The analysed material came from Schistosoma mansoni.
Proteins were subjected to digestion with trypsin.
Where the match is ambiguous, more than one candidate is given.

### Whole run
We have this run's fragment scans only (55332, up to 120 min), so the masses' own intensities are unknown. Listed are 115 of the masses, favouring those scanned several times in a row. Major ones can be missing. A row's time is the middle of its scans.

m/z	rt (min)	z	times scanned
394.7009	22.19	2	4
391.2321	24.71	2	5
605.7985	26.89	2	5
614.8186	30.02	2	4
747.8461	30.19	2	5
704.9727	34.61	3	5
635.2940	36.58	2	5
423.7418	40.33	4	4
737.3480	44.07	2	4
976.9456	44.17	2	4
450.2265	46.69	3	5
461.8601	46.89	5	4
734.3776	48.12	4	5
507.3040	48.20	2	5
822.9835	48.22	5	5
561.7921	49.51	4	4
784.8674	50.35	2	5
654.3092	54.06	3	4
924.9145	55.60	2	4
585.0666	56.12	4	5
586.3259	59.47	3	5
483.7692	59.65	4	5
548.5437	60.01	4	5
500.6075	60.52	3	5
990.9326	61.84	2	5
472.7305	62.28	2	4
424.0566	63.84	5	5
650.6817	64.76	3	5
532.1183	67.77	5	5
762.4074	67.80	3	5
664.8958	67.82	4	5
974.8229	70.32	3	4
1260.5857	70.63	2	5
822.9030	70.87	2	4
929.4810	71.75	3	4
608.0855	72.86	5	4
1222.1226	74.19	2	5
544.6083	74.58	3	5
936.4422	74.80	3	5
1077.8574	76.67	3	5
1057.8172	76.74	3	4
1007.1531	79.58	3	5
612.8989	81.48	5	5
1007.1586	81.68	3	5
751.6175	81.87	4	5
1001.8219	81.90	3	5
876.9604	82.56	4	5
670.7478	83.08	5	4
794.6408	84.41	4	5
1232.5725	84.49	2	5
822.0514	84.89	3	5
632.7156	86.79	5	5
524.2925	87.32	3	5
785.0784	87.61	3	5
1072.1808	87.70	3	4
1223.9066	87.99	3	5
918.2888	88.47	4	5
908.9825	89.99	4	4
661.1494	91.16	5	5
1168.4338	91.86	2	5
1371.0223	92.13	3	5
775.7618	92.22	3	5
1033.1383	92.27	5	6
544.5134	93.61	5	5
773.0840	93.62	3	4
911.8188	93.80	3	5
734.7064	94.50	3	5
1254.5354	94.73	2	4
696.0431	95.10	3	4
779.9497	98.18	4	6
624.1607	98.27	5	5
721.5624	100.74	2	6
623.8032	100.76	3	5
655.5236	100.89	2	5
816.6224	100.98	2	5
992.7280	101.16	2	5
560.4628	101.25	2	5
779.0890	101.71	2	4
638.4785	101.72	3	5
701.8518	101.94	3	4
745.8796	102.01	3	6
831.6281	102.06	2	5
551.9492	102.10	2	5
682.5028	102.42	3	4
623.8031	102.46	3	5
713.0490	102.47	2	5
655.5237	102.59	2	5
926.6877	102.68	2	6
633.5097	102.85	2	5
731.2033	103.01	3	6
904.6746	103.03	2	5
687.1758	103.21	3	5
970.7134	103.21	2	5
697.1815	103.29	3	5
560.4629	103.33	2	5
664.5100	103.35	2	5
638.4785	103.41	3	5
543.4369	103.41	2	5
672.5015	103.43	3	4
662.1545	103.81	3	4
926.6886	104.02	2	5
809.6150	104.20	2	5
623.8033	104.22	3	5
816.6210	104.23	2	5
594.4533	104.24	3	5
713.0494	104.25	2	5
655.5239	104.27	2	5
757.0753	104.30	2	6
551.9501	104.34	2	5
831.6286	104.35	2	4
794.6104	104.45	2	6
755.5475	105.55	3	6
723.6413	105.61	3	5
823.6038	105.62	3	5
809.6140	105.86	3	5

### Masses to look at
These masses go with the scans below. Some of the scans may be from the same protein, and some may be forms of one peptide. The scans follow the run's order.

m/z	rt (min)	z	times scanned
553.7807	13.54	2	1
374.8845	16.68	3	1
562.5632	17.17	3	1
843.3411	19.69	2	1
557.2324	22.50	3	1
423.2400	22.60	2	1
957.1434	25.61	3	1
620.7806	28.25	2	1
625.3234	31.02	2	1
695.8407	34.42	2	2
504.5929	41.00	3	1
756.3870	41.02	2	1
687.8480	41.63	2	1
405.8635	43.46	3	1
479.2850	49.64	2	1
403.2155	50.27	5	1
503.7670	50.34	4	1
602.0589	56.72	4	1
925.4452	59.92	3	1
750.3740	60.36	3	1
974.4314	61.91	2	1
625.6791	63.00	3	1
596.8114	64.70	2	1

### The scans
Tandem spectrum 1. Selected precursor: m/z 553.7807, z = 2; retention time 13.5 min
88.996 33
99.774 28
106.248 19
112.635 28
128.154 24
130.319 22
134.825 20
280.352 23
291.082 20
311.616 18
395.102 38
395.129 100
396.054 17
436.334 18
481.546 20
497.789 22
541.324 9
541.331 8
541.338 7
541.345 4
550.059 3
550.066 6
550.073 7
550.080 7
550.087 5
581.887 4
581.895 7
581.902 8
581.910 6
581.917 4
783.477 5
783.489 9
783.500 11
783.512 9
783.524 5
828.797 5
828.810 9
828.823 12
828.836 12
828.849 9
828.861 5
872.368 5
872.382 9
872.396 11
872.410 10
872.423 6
Possible sequences: not identified

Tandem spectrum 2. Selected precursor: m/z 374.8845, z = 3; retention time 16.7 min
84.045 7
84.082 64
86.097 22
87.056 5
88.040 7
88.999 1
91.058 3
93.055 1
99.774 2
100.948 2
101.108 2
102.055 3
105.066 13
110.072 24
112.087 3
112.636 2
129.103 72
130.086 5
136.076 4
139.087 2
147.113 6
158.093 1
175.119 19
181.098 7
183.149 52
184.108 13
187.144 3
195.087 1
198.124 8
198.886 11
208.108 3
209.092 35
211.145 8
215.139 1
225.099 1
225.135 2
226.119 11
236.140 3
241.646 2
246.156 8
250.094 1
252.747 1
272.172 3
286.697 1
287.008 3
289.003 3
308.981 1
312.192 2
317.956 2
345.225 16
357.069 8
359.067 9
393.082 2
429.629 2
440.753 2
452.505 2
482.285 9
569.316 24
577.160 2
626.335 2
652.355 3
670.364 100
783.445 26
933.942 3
Possible sequences:
1. NKPITSHVAR, probability 98%
Source protein: Dyp-type peroxidase (A0A5K4F5W5)
Fragment annotation:
  670.364 y6
  84.082 K-NH3 immonium
  183.149 internal PI-CO
  783.445 y7
  110.072 H immonium
  569.316 y5
  86.097 L/I immonium
  175.119 y1
  345.225 y3
  226.119 b2-NH3
  482.285 y4
  246.156 y2
  211.145 internal PI
  87.056 a1
  187.144 internal IT-CO
  652.355 y6-H2O
  112.087 R-NH3 immonium
  312.192 internal PIT
  241.646 y4++
  101.108 K immonium
  440.753 y8++
  225.135 b2-H2O
  215.139 internal IT
  225.099 internal SH
  158.093 y1-NH3

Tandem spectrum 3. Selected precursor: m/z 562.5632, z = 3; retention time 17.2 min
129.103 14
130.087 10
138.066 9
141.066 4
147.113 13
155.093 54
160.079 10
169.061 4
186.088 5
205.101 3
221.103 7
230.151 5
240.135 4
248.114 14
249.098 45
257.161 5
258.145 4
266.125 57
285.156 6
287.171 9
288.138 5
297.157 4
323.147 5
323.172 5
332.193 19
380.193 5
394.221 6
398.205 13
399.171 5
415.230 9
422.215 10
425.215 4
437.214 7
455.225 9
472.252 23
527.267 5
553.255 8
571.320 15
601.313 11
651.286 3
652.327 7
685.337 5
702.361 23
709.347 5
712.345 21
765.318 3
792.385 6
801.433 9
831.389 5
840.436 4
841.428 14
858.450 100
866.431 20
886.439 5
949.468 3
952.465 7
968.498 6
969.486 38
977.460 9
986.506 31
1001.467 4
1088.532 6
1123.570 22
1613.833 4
Possible sequences:
1. MTGDSEDGKNDDVM(+15.99)R, probability 60%
Source protein: Dyp-type peroxidase (A0A5K4F5W5), if the peptide is right
Fragment annotation:
  472.252 y4-CH4SO
  886.439 y8-CH4SO
  1001.467 y9-CH4SO
  765.318 y6
  205.101 a2
  651.286 y5

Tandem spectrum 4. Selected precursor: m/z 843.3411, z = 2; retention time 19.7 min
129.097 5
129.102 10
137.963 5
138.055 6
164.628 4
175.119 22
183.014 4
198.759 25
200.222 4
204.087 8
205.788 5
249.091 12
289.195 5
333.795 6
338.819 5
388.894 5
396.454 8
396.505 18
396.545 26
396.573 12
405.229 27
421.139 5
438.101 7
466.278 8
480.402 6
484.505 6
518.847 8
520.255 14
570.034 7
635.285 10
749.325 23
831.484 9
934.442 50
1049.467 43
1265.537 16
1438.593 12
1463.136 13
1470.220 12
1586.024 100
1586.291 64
Possible sequences:
1. M(+15.99)TGDSEDGKNDDVMR, probability 99%
Source protein: Dyp-type peroxidase (A0A5K4F5W5)
Fragment annotation:
  934.442 y8
  1049.467 y9
  405.229 y3
  749.325 y6
  175.119 y1
  1265.537 y11
  520.255 y4
  249.091 b2
  635.285 y5
  421.139 b4

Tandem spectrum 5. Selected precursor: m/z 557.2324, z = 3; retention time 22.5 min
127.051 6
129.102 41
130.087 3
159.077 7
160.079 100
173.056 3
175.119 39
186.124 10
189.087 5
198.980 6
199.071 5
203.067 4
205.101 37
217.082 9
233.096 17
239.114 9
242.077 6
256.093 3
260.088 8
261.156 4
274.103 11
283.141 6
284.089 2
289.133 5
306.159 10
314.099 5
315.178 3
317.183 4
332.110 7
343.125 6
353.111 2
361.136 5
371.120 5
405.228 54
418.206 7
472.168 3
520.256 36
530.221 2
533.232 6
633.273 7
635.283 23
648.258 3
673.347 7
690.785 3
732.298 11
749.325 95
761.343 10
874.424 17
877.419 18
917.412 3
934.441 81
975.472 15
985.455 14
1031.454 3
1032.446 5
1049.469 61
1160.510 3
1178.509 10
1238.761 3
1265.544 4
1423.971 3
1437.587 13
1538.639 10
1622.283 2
Compared with scan 4, the neutral mass is about 15.99 Da lighter. Shared peaks include scan 4's y1, y3, y4, y5, y6, y8, y9 and y11. Moved by the same mass: that scan's b2 to 233.096.
Possible sequences:
1. MTGDSEDGKNDDVMR, probability 99%
Source protein: Dyp-type peroxidase (A0A5K4F5W5)
Fragment annotation:
  749.325 y6
  934.441 y8
  1049.469 y9
  405.228 y3
  175.119 y1
  205.101 a2
  520.256 y4
  635.283 y5
  877.419 y7
  233.096 b2
  1437.587 y13
  732.298 y6-NH3
  274.103 internal TGD
  1178.509 y10
  306.159 y2
  1538.639 y14
  186.124 internal GK
  217.082 internal SE
  260.088 internal GDS
  633.273 y11++
  332.110 internal DSE
  159.077 internal TG
  242.077 internal GDS-H2O
  189.087 internal SE-CO
  314.099 internal DSE-H2O
  1032.446 y9-NH3
  289.133 y2-NH3
  199.071 internal SE-H2O
  361.136 internal TGDS
  203.067 internal DS
  1265.544 y11
  1031.454 y9-H2O
  1160.510 y10-H2O
  917.412 y8-NH3
  690.785 y12++
  173.056 internal GD
  256.093 internal TGD-H2O

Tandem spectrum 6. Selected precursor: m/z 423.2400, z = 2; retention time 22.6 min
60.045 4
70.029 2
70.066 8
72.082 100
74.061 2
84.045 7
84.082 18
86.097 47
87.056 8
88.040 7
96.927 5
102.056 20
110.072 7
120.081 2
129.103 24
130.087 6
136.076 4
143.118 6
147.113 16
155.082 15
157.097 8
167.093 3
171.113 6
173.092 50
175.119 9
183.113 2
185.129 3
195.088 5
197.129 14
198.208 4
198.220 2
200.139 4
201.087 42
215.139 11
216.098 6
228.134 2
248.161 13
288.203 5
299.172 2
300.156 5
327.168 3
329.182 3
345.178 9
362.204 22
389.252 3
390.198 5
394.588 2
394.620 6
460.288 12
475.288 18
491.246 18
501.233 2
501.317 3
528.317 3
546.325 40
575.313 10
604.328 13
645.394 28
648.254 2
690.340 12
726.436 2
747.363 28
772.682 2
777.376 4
Possible sequences:
1. AEVAINTK, probability 99%
Source protein: Dyp-type peroxidase (A0A5K4F5W5)
Fragment annotation:
  72.082 V immonium
  173.092 a2
  86.097 L/I immonium
  201.087 b2
  546.325 y5
  645.394 y6
  129.103 y1-H2O
  362.204 y3
  102.056 E immonium
  84.082 K-NH3 immonium
  475.288 y4
  147.113 y1
  248.161 y2
  345.178 y3-NH3
  87.056 N immonium
  84.045 E-H2O immonium
  216.098 internal NT
  171.113 internal VA
  130.087 y1-NH3
  143.118 internal VA-CO
  300.156 b3
  200.139 internal IN-CO
  528.317 y5-H2O
  185.129 internal AI
  329.182 internal INT
  299.172 internal AIN
  74.061 T immonium
  228.134 internal IN
Probably co-isolated: VGDDATLR (2+), giving b2 157.097, y1 175.119, y2 288.203, y3 389.252, y4 460.288, y5 575.313, y6 690.340, y7 747.363

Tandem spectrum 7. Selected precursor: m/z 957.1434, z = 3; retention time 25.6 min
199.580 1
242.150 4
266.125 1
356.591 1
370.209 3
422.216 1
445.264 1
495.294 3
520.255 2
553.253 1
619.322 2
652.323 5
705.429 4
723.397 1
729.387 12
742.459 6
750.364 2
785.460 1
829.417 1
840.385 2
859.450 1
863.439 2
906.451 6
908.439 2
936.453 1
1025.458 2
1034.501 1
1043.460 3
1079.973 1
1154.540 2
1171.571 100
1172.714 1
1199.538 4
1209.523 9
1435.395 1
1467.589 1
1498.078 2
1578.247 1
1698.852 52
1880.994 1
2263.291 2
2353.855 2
Possible sequences: not identified

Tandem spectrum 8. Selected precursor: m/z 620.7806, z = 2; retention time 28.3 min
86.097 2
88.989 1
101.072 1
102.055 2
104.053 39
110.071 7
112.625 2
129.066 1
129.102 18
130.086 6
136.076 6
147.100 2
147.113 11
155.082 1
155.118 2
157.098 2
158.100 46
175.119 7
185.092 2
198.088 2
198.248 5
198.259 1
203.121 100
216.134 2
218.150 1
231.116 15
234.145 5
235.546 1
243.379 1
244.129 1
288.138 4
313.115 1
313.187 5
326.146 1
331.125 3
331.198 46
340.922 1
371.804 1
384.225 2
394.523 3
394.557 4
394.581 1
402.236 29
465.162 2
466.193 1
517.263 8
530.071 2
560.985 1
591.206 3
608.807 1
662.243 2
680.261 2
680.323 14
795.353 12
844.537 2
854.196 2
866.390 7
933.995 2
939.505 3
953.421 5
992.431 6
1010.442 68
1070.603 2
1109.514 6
Possible sequences:
1. MVGSADYDAPSK, probability 99%
Source protein: Dyp-type peroxidase (A0A5K4F5W5)
Fragment annotation:
  203.121 a2
  1010.442 y10
  331.198 y3
  104.053 M immonium
  402.236 y4
  129.102 y1-H2O
  231.116 b2
  680.323 y6
  795.353 y7
  147.113 y1
  517.263 y5
  866.390 y8
  136.076 Y immonium
  992.431 y10-H2O
  1109.514 y11
  130.086 y1-NH3
  953.421 y9
  234.145 y2
  313.187 y3-H2O
  288.138 b3
  331.125 internal GSAD
  216.134 y2-H2O
  157.098 internal VG
  185.092 internal PS
  465.162 internal ADYD
  384.225 y4-H2O
  244.129 internal VGS

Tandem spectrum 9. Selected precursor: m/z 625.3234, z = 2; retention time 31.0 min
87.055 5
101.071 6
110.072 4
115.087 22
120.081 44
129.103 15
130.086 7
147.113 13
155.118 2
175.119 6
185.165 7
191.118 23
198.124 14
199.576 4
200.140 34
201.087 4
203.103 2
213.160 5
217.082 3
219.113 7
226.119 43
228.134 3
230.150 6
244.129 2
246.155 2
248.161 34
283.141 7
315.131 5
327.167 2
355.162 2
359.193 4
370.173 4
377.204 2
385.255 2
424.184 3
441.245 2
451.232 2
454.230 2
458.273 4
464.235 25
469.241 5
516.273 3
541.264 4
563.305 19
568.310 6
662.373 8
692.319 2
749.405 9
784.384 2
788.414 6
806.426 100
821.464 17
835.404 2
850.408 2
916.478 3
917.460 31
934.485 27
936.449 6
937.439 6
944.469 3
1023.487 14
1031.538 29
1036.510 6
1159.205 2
Possible sequences:
1. FAPQGSVVSETK, probability 99%
Source protein: Dyp-type peroxidase (A0A5K4F5W5)
Fragment annotation:
  806.426 y8
  120.081 F immonium
  226.119 internal PQ
  248.161 y2
  917.460 y9-NH3
  1031.538 y10
  934.485 y9
  464.235 y4
  191.118 a2
  563.305 y5
  129.103 y1-H2O
  198.124 internal PQ-CO
  147.113 y1
  749.405 y7
  662.373 y6
  283.141 internal PQG
  130.086 y1-NH3
  219.113 b2
  568.310 internal PQGSVV
  101.071 Q immonium
  230.150 y2-H2O
  788.414 y8-H2O
  469.241 internal PQGSV
  359.193 y3-H2O
  370.173 internal PQGS
  516.273 y10++
  217.082 internal SE
  916.478 y9-H2O
  377.204 y3
  244.129 internal GSV

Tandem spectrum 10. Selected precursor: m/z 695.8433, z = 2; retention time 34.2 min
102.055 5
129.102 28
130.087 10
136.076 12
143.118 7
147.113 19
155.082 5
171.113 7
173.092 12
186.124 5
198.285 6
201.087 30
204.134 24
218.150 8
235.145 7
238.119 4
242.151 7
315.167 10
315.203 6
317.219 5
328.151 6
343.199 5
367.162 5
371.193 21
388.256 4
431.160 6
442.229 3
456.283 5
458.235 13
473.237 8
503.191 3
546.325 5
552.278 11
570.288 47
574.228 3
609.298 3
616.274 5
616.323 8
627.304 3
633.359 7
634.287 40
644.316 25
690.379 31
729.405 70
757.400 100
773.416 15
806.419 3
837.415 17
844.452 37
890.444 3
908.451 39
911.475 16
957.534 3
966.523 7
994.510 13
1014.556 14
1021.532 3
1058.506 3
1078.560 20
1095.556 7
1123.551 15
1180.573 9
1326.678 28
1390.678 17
Possible sequences:
1. RATEWLPGM(+15.99)EGK, probability 99%
Source protein: ATP-dependent 6-phosphofructokinase (G4VKA6)
Fragment annotation:
  757.400 b6
  729.405 a6
  570.288 y6-CH4SO
  634.287 y6
  129.102 y1-H2O
  644.316 b5
  204.134 y2
  147.113 y1
  1390.678 precursor
  911.475 b8
  1123.551 b10-CH4SO
  458.235 b4
  994.510 b9-CH4SO
  130.087 y1-NH3
  315.167 y3-H2O
  1180.573 b11-CH4SO
  473.237 y5-CH4SO
  616.323 a5
  431.160 internal PGM(+15.99)E
  186.124 y2-H2O
  102.055 E immonium
  616.274 y6-H2O
  1058.506 b9
Probably co-isolated: AEIGIAM(+15.99)GSGTAVAK (2+), giving b2 201.087, y2 218.150, y3 317.219, b4 371.193, y4 388.256, y6 546.325, y7 633.359, y8 690.379, y9 837.415, y10 908.451, y11 1021.532, y12 1078.560

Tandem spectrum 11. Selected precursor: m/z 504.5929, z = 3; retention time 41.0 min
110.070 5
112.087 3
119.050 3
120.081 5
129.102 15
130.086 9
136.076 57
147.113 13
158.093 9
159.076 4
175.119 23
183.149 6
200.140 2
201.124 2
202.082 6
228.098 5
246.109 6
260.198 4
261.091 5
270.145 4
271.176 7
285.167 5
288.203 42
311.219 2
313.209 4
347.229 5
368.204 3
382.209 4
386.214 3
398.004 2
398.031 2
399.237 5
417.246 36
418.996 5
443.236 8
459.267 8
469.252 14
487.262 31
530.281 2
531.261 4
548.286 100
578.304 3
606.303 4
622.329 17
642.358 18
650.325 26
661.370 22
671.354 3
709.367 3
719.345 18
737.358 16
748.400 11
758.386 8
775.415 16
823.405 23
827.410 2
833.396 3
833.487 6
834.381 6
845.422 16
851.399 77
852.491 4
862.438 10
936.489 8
Possible sequences:
1. RQTTYSNIMELR, probability 99%
Source protein: ATP-dependent 6-phosphofructokinase (G4VKA6)
Fragment annotation:
  548.286 y4
  851.399 b7
  136.076 Y immonium
  288.203 y2
  417.246 y3
  487.262 b4
  650.325 b5
  175.119 y1
  823.405 a7
  661.370 y5
  719.345 b6-H2O
  622.329 a5
  737.358 b6
  775.415 y6
  845.422 y7-NH3
  469.252 b4-H2O
  862.438 y7
  158.093 y1-NH3
  758.386 y6-NH3
  459.267 a4
  271.176 y2-NH3
  202.082 internal SN
  834.381 b7-NH3
  261.091 internal ME
  285.167 b2
  399.237 y3-H2O
  531.261 y4-NH3
  112.087 R-NH3 immonium
  833.396 b7-H2O
  368.204 b3-H2O
  709.367 a6
  386.214 b3
  530.281 y4-H2O

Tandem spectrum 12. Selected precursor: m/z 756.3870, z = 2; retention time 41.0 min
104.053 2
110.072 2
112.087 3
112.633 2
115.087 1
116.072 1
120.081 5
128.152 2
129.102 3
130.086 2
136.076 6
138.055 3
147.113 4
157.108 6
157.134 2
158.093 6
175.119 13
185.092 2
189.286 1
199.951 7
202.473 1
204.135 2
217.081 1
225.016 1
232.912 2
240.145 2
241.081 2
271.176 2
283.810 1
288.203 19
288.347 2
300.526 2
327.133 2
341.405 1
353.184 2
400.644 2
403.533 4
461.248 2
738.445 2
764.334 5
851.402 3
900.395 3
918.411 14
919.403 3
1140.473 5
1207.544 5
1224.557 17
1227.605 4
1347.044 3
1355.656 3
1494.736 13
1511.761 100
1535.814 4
The same neutral mass as scan 11, at another charge and at about the same time. The peaks in common include scan 11's b7, y1 and y2.
Possible sequences:
1. RQTTYSNIMELR, probability 90%
Source protein: ATP-dependent 6-phosphofructokinase (G4VKA6)
Fragment annotation:
  1511.761 precursor
  288.203 y2
  1224.557 b10
  175.119 y1
  157.108 y1-H2O
  158.093 y1-NH3
  136.076 Y immonium
  1207.544 b10-NH3
  1227.605 y10
  851.402 b7
  1355.656 y11
  112.087 R-NH3 immonium
  271.176 y2-NH3
  104.053 M immonium

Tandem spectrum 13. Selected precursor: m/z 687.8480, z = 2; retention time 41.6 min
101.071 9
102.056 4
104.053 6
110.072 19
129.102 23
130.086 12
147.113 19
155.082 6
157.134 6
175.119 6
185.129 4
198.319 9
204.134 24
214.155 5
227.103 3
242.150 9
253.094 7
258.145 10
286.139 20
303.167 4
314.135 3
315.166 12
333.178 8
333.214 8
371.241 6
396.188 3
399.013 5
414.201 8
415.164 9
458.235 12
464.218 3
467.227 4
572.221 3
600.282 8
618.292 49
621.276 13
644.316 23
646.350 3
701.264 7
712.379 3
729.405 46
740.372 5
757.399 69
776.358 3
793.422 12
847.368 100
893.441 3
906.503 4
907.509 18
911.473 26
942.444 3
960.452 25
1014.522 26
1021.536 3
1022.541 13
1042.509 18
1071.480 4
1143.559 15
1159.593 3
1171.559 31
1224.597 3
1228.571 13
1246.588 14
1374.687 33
Relative to scan 10, the neutral mass is about 15.99 Da lighter. Recurring here: scan 10's b4, b5, b6, b8, y1 and y2. Moved by the same mass: scan 10's b9 to 1042.509, y6 to 618.292.
Possible sequences:
1. RATEWLPGMEGK, probability 99%
Source protein: ATP-dependent 6-phosphofructokinase (G4VKA6)
Fragment annotation:
  757.399 b6
  618.292 y6
  729.405 a6
  1374.687 precursor
  1171.559 b10
  911.473 b8
  1014.522 a9
  204.134 y2
  129.102 y1-H2O
  644.316 b5
  147.113 y1
  1042.509 b9
  1143.559 a10
  1228.571 b11
  130.086 y1-NH3
  458.235 b4
  315.166 y3-H2O
  415.164 internal PGME
  333.178 y3
  600.282 y6-H2O
  104.053 M immonium
  740.372 b6-NH3
  102.056 E immonium
  464.218 y4
Probably co-isolated: DGLQLPESEEEK (2+), giving b3 286.139, b4 414.201, y5 621.276, y7 847.368, y8 960.452

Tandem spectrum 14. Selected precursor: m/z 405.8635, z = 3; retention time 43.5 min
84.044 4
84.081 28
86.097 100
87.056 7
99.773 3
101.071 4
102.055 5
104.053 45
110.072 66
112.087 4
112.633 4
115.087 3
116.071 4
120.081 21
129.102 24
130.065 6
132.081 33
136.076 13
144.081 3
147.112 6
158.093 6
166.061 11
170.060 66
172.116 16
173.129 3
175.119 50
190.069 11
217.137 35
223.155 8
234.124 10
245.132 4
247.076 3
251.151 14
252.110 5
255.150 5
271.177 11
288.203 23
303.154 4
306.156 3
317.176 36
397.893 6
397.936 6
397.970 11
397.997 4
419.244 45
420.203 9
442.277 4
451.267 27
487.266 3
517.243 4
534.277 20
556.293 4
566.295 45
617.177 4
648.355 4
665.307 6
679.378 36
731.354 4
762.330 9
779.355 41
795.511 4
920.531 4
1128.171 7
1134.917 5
Possible sequences:
1. WIHNMDMIR, probability 99%
Source protein: Dyp-type peroxidase (A0A5K4F5W5)
Fragment annotation:
  86.097 L/I immonium
  110.072 H immonium
  175.119 y1
  104.053 M immonium
  419.244 y3
  779.355 y6
  217.137 internal MI-CO
  288.203 y2
  534.277 y4
  251.151 internal IH
  271.177 y2-NH3
  762.330 y6-NH3
  223.155 internal IH-CO
  87.056 N immonium
  158.093 y1-NH3
  665.307 y5
  252.110 internal HN
  112.087 R-NH3 immonium
  517.243 y4-NH3
  245.132 internal MI
  247.076 internal MD

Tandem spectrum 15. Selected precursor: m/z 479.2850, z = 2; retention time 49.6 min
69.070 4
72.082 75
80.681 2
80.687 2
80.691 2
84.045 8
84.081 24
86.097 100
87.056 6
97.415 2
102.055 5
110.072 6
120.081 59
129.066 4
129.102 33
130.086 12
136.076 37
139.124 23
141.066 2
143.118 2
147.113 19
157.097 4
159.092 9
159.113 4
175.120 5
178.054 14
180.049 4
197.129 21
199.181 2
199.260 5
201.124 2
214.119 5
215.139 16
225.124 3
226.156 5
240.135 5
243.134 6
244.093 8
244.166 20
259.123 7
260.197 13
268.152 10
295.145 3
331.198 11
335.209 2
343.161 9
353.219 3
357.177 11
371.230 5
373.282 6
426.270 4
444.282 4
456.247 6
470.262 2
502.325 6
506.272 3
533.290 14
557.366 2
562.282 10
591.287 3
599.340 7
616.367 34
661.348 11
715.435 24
Possible sequences:
1. ELVNELLK, probability 99%
Source protein: Putative calbindin-32 (G4VK91)
Fragment annotation:
  86.097 L/I immonium
  72.082 V immonium
  616.367 y5
  129.102 y1-H2O
  715.435 y6
  84.081 K-NH3 immonium
  147.113 y1
  215.139 a2
  260.197 y2
  130.086 y1-NH3
  357.177 internal NEL
  343.161 internal VNE
  84.045 E-H2O immonium
  244.093 internal NE
  599.340 y5-NH3
  456.247 b4
  502.325 y4
  373.282 y3
  243.134 b2
  87.056 N immonium
  214.119 internal VN
  102.055 a1
  225.124 b2-H2O
  470.262 internal NELL
Probably co-isolated: EKLPKPSNWGGYILSPK (4+), giving y2 244.166, y3 331.198, b3 371.230, y4 444.282, y5 557.366

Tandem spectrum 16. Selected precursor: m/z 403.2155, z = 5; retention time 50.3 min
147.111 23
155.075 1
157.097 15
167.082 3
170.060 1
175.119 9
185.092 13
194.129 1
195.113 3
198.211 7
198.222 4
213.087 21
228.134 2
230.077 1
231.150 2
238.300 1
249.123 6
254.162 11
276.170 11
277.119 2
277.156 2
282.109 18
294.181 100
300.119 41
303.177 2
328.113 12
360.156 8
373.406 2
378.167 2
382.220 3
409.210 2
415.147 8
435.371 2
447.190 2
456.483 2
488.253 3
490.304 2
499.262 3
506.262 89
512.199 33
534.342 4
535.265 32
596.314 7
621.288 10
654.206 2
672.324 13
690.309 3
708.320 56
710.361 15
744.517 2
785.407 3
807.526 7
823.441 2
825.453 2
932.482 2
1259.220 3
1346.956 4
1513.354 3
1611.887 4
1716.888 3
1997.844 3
Possible sequences:
1. PRQVDNIKEFLHMTQR, probability 99%
Source protein: Large ribosomal subunit protein eL38 (A0A5K4FC25)
Fragment annotation:
  535.265 y4
  710.361 b6
  672.324 y5
  254.162 b2
  175.119 y1
  596.314 b5
  382.220 b3
  785.407 y6
  932.482 y7
  823.441 b7
  303.177 y2

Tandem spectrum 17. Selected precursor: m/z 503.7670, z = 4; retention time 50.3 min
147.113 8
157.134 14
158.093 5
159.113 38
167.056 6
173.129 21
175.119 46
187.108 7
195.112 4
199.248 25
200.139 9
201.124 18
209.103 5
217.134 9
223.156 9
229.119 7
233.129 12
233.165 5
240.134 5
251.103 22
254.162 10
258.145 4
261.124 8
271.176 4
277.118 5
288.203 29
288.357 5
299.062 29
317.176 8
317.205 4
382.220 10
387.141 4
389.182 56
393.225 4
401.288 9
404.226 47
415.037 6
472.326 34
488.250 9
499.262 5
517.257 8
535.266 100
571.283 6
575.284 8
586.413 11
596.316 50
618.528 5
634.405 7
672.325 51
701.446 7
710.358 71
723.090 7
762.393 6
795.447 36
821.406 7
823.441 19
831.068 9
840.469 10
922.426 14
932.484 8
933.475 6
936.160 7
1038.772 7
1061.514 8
The same neutral mass as scan 16, at another charge and at about the same time. Shared peaks include that scan's b3, b5, b6, b7, y1, y4, y5 and y7.
Possible sequences:
1. PRQVDNIKEFLHMTQR, probability 99%
Source protein: Large ribosomal subunit protein eL38 (A0A5K4FC25)
Fragment annotation:
  535.266 y4
  710.358 b6
  672.325 y5
  596.316 b5
  404.226 y3
  175.119 y1
  795.447 a7
  823.441 b7
  382.220 b3
  254.162 b2
  517.257 y4-H2O
  932.484 y7
  1061.514 y8
  240.134 internal KE-H2O
  499.262 precursor-H2O++++
  158.093 y1-NH3
  277.118 internal EF
  258.145 internal KE

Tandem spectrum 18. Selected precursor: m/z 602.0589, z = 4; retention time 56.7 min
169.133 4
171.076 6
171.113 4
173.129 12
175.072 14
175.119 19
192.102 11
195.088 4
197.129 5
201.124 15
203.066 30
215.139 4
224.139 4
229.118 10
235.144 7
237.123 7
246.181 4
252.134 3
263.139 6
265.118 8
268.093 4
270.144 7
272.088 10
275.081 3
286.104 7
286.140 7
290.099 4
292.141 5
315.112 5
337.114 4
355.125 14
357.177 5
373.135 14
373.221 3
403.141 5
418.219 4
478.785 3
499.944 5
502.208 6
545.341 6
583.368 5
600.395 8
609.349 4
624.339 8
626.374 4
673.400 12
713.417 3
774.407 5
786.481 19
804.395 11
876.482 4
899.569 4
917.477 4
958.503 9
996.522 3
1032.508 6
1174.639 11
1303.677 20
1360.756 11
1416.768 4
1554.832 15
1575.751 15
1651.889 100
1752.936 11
Possible sequences:
1. SDSTVYTPGHLC(+57.02)C(+57.02)TLIGIVRR, probability 99%
Source protein: ATP-dependent 6-phosphofructokinase (G4VKA6)
Fragment annotation:
  1651.889 y14
  203.066 b2
  175.119 y1
  1554.832 y13
  201.124 internal TV
  175.072 a2
  373.135 b4-H2O
  173.129 internal TV-CO
  1752.936 y15
  1360.756 y11
  272.088 b3-H2O
  958.503 y16++
  624.339 y10++
  265.118 internal YT
  600.395 y5
  235.144 internal VY-CO
  237.123 internal YT-CO
  263.139 internal VY
  583.368 y5-NH3
  292.141 internal PGH
  197.129 internal TL-H2O
  499.944 y12+++
  171.113 internal IG
  215.139 internal TL
  195.088 internal GH
  290.099 b3
Probably co-isolated: C(+57.02)NQVGKPVIC(+57.02)ATQMLESMTTKPRPTR (5+), giving b2 275.081, y3 373.221, b3 403.141, b4 502.208, y5 626.374, y10 1174.639, y11 1303.677, y12 1416.768

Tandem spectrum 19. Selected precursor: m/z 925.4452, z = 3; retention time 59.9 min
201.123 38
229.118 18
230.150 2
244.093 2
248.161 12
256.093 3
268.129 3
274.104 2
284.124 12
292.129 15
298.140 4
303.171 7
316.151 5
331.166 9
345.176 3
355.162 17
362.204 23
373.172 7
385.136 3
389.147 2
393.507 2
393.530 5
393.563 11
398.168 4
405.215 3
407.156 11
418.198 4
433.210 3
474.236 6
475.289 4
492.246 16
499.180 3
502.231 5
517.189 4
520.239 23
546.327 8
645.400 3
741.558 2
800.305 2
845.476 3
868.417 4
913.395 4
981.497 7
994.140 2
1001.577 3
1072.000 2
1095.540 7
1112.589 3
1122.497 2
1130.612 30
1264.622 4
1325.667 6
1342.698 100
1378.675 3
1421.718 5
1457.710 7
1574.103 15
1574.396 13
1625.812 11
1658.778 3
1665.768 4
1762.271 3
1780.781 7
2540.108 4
Against scan 6, this peptide measures about 1928.85 Da heavier. The peaks in common include scan 6's y2, y3, y4, y5 and y6.
Possible sequences:
1. DLSGFIDGTENPADPDERAEVAINTK, probability 99%
Source protein: Dyp-type peroxidase (A0A5K4F5W5)
Fragment annotation:
  1342.698 y12
  201.123 a2
  1130.612 y10
  520.239 b5
  362.204 y3
  229.118 b2
  355.162 b4-H2O
  492.246 a5
  292.129 internal SGF
  248.161 y2
  284.124 internal PAD
  1625.812 y15
  546.327 y5
  373.172 b4
  1457.710 y13
  1325.667 y12-NH3
  316.151 b3
  502.231 b5-H2O
  298.140 b3-H2O
  398.168 internal NPAD
  475.289 y4
  256.093 internal DGT-H2O
  345.176 y3-NH3
  405.215 internal LSGF
  845.476 y8
  433.210 internal GFID
  1001.577 y9
  645.400 y6
  230.150 y2-H2O
  244.093 internal EN
  274.104 internal DGT

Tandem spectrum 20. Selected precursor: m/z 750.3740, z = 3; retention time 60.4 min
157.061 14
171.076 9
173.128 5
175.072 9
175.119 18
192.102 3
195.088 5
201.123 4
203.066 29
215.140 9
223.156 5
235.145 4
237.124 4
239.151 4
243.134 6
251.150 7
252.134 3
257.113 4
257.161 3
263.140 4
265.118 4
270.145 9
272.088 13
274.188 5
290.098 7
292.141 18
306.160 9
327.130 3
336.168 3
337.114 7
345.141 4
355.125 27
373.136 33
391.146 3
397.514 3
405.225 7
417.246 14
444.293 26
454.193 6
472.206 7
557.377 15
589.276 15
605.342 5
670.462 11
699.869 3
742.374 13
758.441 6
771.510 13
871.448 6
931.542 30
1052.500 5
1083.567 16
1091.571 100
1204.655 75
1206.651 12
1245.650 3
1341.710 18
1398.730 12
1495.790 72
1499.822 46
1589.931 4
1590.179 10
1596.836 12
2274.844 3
Relative to scan 18, the neutral mass is about 156.11 Da lighter. Shared peaks include that scan's b2, b3 and y1. Shifted by that mass: that scan's y5 to 444.293 (y4 here), y11 to 1204.655 (y10 here), y13 to 1398.730 (y12 here), y14 to 1495.790 (y13 here), y15 to 1596.836 (y14 here).
Possible sequences:
1. SDSTVYTPGHLC(+57.02)C(+57.02)TLIGIVR, probability 99%
Source protein: ATP-dependent 6-phosphofructokinase (G4VKA6)
Fragment annotation:
  1091.571 y9
  1204.655 y10
  1495.790 y13
  373.136 b4-H2O
  931.542 y8
  203.066 b2
  444.293 y4
  175.119 y1
  292.141 internal PGH
  1341.710 y11
  557.377 y5
  272.088 b3-H2O
  771.510 y7
  1398.730 y12
  1596.836 y14
  670.462 y6
  215.140 internal TL
  175.072 a2
  405.225 internal PGHL
  472.206 b5-H2O
  251.150 internal HL
  290.098 b3
  871.448 y15-H2O++
  173.128 internal TV-CO
  274.188 y2
  223.156 internal HL-CO
  195.088 internal GH
  263.140 internal VY
  265.118 internal YT
  201.123 internal TV
  235.145 internal VY-CO
  237.124 internal YT-CO
  391.146 b4
  699.869 y12++
  257.161 y2-NH3
Probably co-isolated: VRELEDLLDLER (2+), giving y3 417.246, b6 742.374, y6 758.441, b9 1083.567

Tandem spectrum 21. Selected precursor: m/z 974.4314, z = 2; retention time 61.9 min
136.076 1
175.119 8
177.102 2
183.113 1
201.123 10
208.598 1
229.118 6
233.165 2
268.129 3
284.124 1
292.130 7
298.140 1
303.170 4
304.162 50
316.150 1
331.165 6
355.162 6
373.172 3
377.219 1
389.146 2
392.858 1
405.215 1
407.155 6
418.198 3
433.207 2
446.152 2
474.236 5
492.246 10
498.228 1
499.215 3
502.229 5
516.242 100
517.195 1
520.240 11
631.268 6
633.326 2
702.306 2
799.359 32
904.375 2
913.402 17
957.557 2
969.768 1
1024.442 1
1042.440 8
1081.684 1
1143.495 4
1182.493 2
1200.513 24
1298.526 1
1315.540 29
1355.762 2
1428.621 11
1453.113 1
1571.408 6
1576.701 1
Compared with scan 19, this peptide measures about 826.47 Da lighter. Shared peaks include scan 19's b2, b3, b4 and b5. Shifted by that mass: that scan's y12 to 516.242 (y4 here), y15 to 799.359 (y7 here).
Possible sequences:
1. DLSGFIDGTENPADPDER, probability 99%
Source protein: Dyp-type peroxidase (A0A5K4F5W5)
Fragment annotation:
  516.242 y4
  304.162 y2
  799.359 y7
  1315.540 y12
  1200.513 y11
  913.402 y8
  520.240 b5
  1428.621 y13
  201.123 a2
  492.246 a5
  175.119 y1
  1042.440 y9
  292.130 internal SGF
  229.118 b2
  631.268 y5
  355.162 b4-H2O
  502.229 b5-H2O
  1143.495 y10
  373.172 b4
  499.215 y4-NH3
  1182.493 y11-H2O
  633.326 b6
  433.207 internal GFID
  702.306 y6
  316.150 b3
  298.140 b3-H2O
  498.228 y4-H2O
  284.124 internal PAD
  405.215 internal LSGF
  1024.442 y9-H2O

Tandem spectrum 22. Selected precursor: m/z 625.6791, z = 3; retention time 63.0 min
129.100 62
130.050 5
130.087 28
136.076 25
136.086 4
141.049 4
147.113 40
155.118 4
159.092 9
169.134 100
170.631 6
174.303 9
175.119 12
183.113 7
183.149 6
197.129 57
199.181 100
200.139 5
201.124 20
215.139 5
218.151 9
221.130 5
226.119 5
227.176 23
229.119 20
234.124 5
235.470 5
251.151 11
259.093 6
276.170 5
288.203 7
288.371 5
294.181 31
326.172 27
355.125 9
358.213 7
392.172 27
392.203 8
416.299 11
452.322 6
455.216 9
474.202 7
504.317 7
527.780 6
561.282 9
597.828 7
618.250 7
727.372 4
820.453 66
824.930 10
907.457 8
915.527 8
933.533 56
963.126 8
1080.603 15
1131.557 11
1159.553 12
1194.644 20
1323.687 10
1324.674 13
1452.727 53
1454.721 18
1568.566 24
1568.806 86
Possible sequences:
1. LIPVEENFLC(+57.02)RPIFK, probability 99%
Source protein: Putative calbindin-32 (G4VK91)
Fragment annotation:
  199.181 a2
  820.453 y6
  933.533 y7
  1452.727 y11
  147.113 y1
  294.181 y2
  130.087 y1-NH3
  326.172 internal PVE
  227.176 b2
  1194.644 y9
  1080.603 y8
  824.930 y13++
  1323.687 y10
  455.216 internal PVEE
  358.213 internal PIF
  597.828 y9++
  504.317 y4
  276.170 y2-H2O

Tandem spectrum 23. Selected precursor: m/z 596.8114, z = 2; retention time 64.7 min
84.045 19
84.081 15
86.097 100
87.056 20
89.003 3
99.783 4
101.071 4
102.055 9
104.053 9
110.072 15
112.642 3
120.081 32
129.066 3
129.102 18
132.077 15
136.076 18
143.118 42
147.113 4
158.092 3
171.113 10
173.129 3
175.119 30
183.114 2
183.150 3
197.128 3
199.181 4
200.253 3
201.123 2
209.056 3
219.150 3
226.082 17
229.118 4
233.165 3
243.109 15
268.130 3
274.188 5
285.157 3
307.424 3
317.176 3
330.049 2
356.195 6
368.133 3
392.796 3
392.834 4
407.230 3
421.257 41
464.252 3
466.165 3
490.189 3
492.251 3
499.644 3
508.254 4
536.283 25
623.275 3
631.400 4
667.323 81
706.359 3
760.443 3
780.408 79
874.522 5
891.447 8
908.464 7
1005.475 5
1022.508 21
Possible sequences:
1. GLNQLMDFVR, probability 99%
Source protein: Dcp1 related (A0A3Q0KRZ0)
Fragment annotation:
  86.097 L/I immonium
  667.323 y5
  780.408 y6
  143.118 a2
  421.257 y3
  120.081 F immonium
  175.119 y1
  536.283 y4
  1022.508 y8
  87.056 N immonium
  84.045 Q-NH3 immonium
  243.109 internal NQ
  171.113 b2
  104.053 M immonium
  891.447 y7-NH3
  908.464 y7
  356.195 internal LNQ
  274.188 y2
  1005.475 y8-NH3
  101.071 Q immonium
  285.157 b3
  268.130 b3-NH3
  158.092 y1-NH3

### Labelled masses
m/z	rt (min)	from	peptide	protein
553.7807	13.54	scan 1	no label	-
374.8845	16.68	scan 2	NKPITSHVAR	Dyp-type peroxidase (A0A5K4F5W5)
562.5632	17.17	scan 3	MTGDSEDGKNDDVM(+15.99)R (uncertain)	Dyp-type peroxidase (A0A5K4F5W5), if the peptide is right
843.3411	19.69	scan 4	M(+15.99)TGDSEDGKNDDVMR	Dyp-type peroxidase (A0A5K4F5W5)
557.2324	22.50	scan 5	MTGDSEDGKNDDVMR	Dyp-type peroxidase (A0A5K4F5W5)
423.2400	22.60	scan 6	AEVAINTK	Dyp-type peroxidase (A0A5K4F5W5)
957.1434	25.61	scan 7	no label	-
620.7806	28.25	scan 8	MVGSADYDAPSK	Dyp-type peroxidase (A0A5K4F5W5)
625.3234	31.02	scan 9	FAPQGSVVSETK	Dyp-type peroxidase (A0A5K4F5W5)
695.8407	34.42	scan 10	RATEWLPGM(+15.99)EGK	ATP-dependent 6-phosphofructokinase (G4VKA6)
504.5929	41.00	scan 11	RQTTYSNIMELR	ATP-dependent 6-phosphofructokinase (G4VKA6)
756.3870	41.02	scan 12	RQTTYSNIMELR	ATP-dependent 6-phosphofructokinase (G4VKA6)
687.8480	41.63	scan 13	RATEWLPGMEGK	ATP-dependent 6-phosphofructokinase (G4VKA6)
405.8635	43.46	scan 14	WIHNMDMIR	Dyp-type peroxidase (A0A5K4F5W5)
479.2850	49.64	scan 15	ELVNELLK	Putative calbindin-32 (G4VK91)
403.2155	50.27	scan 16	PRQVDNIKEFLHMTQR	Large ribosomal subunit protein eL38 (A0A5K4FC25)
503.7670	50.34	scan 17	PRQVDNIKEFLHMTQR	Large ribosomal subunit protein eL38 (A0A5K4FC25)
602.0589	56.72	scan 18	SDSTVYTPGHLC(+57.02)C(+57.02)TLIGIVRR	ATP-dependent 6-phosphofructokinase (G4VKA6)
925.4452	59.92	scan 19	DLSGFIDGTENPADPDERAEVAINTK	Dyp-type peroxidase (A0A5K4F5W5)
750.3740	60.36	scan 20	SDSTVYTPGHLC(+57.02)C(+57.02)TLIGIVR	ATP-dependent 6-phosphofructokinase (G4VKA6)
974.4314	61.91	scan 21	DLSGFIDGTENPADPDER	Dyp-type peroxidase (A0A5K4F5W5)
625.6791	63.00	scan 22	LIPVEENFLC(+57.02)RPIFK	Putative calbindin-32 (G4VK91)
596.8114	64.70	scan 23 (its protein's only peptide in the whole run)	GLNQLMDFVR	Dcp1 related (A0A3Q0KRZ0) (rests on one peptide)

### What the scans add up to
- Scans 2, 4, 5, 6, 8, 9, 14, 19 and 21: 8 peptides of Dyp-type peroxidase (A0A5K4F5W5). These scans cover residues 57-68, 202-227, 238-246, 269-290 and 328-342 of its 374 residues. Scan 3 may belong here too.
- Scans 10, 11, 12, 13, 18 and 20: 4 peptides of ATP-dependent 6-phosphofructokinase (G4VKA6). These scans cover residues 9-20 and 718-749 of its 793 residues.
- Scans 15 and 22: 2 peptides of Putative calbindin-32 (G4VK91). These scans cover residues 99-106 and 217-231 of its 365 residues.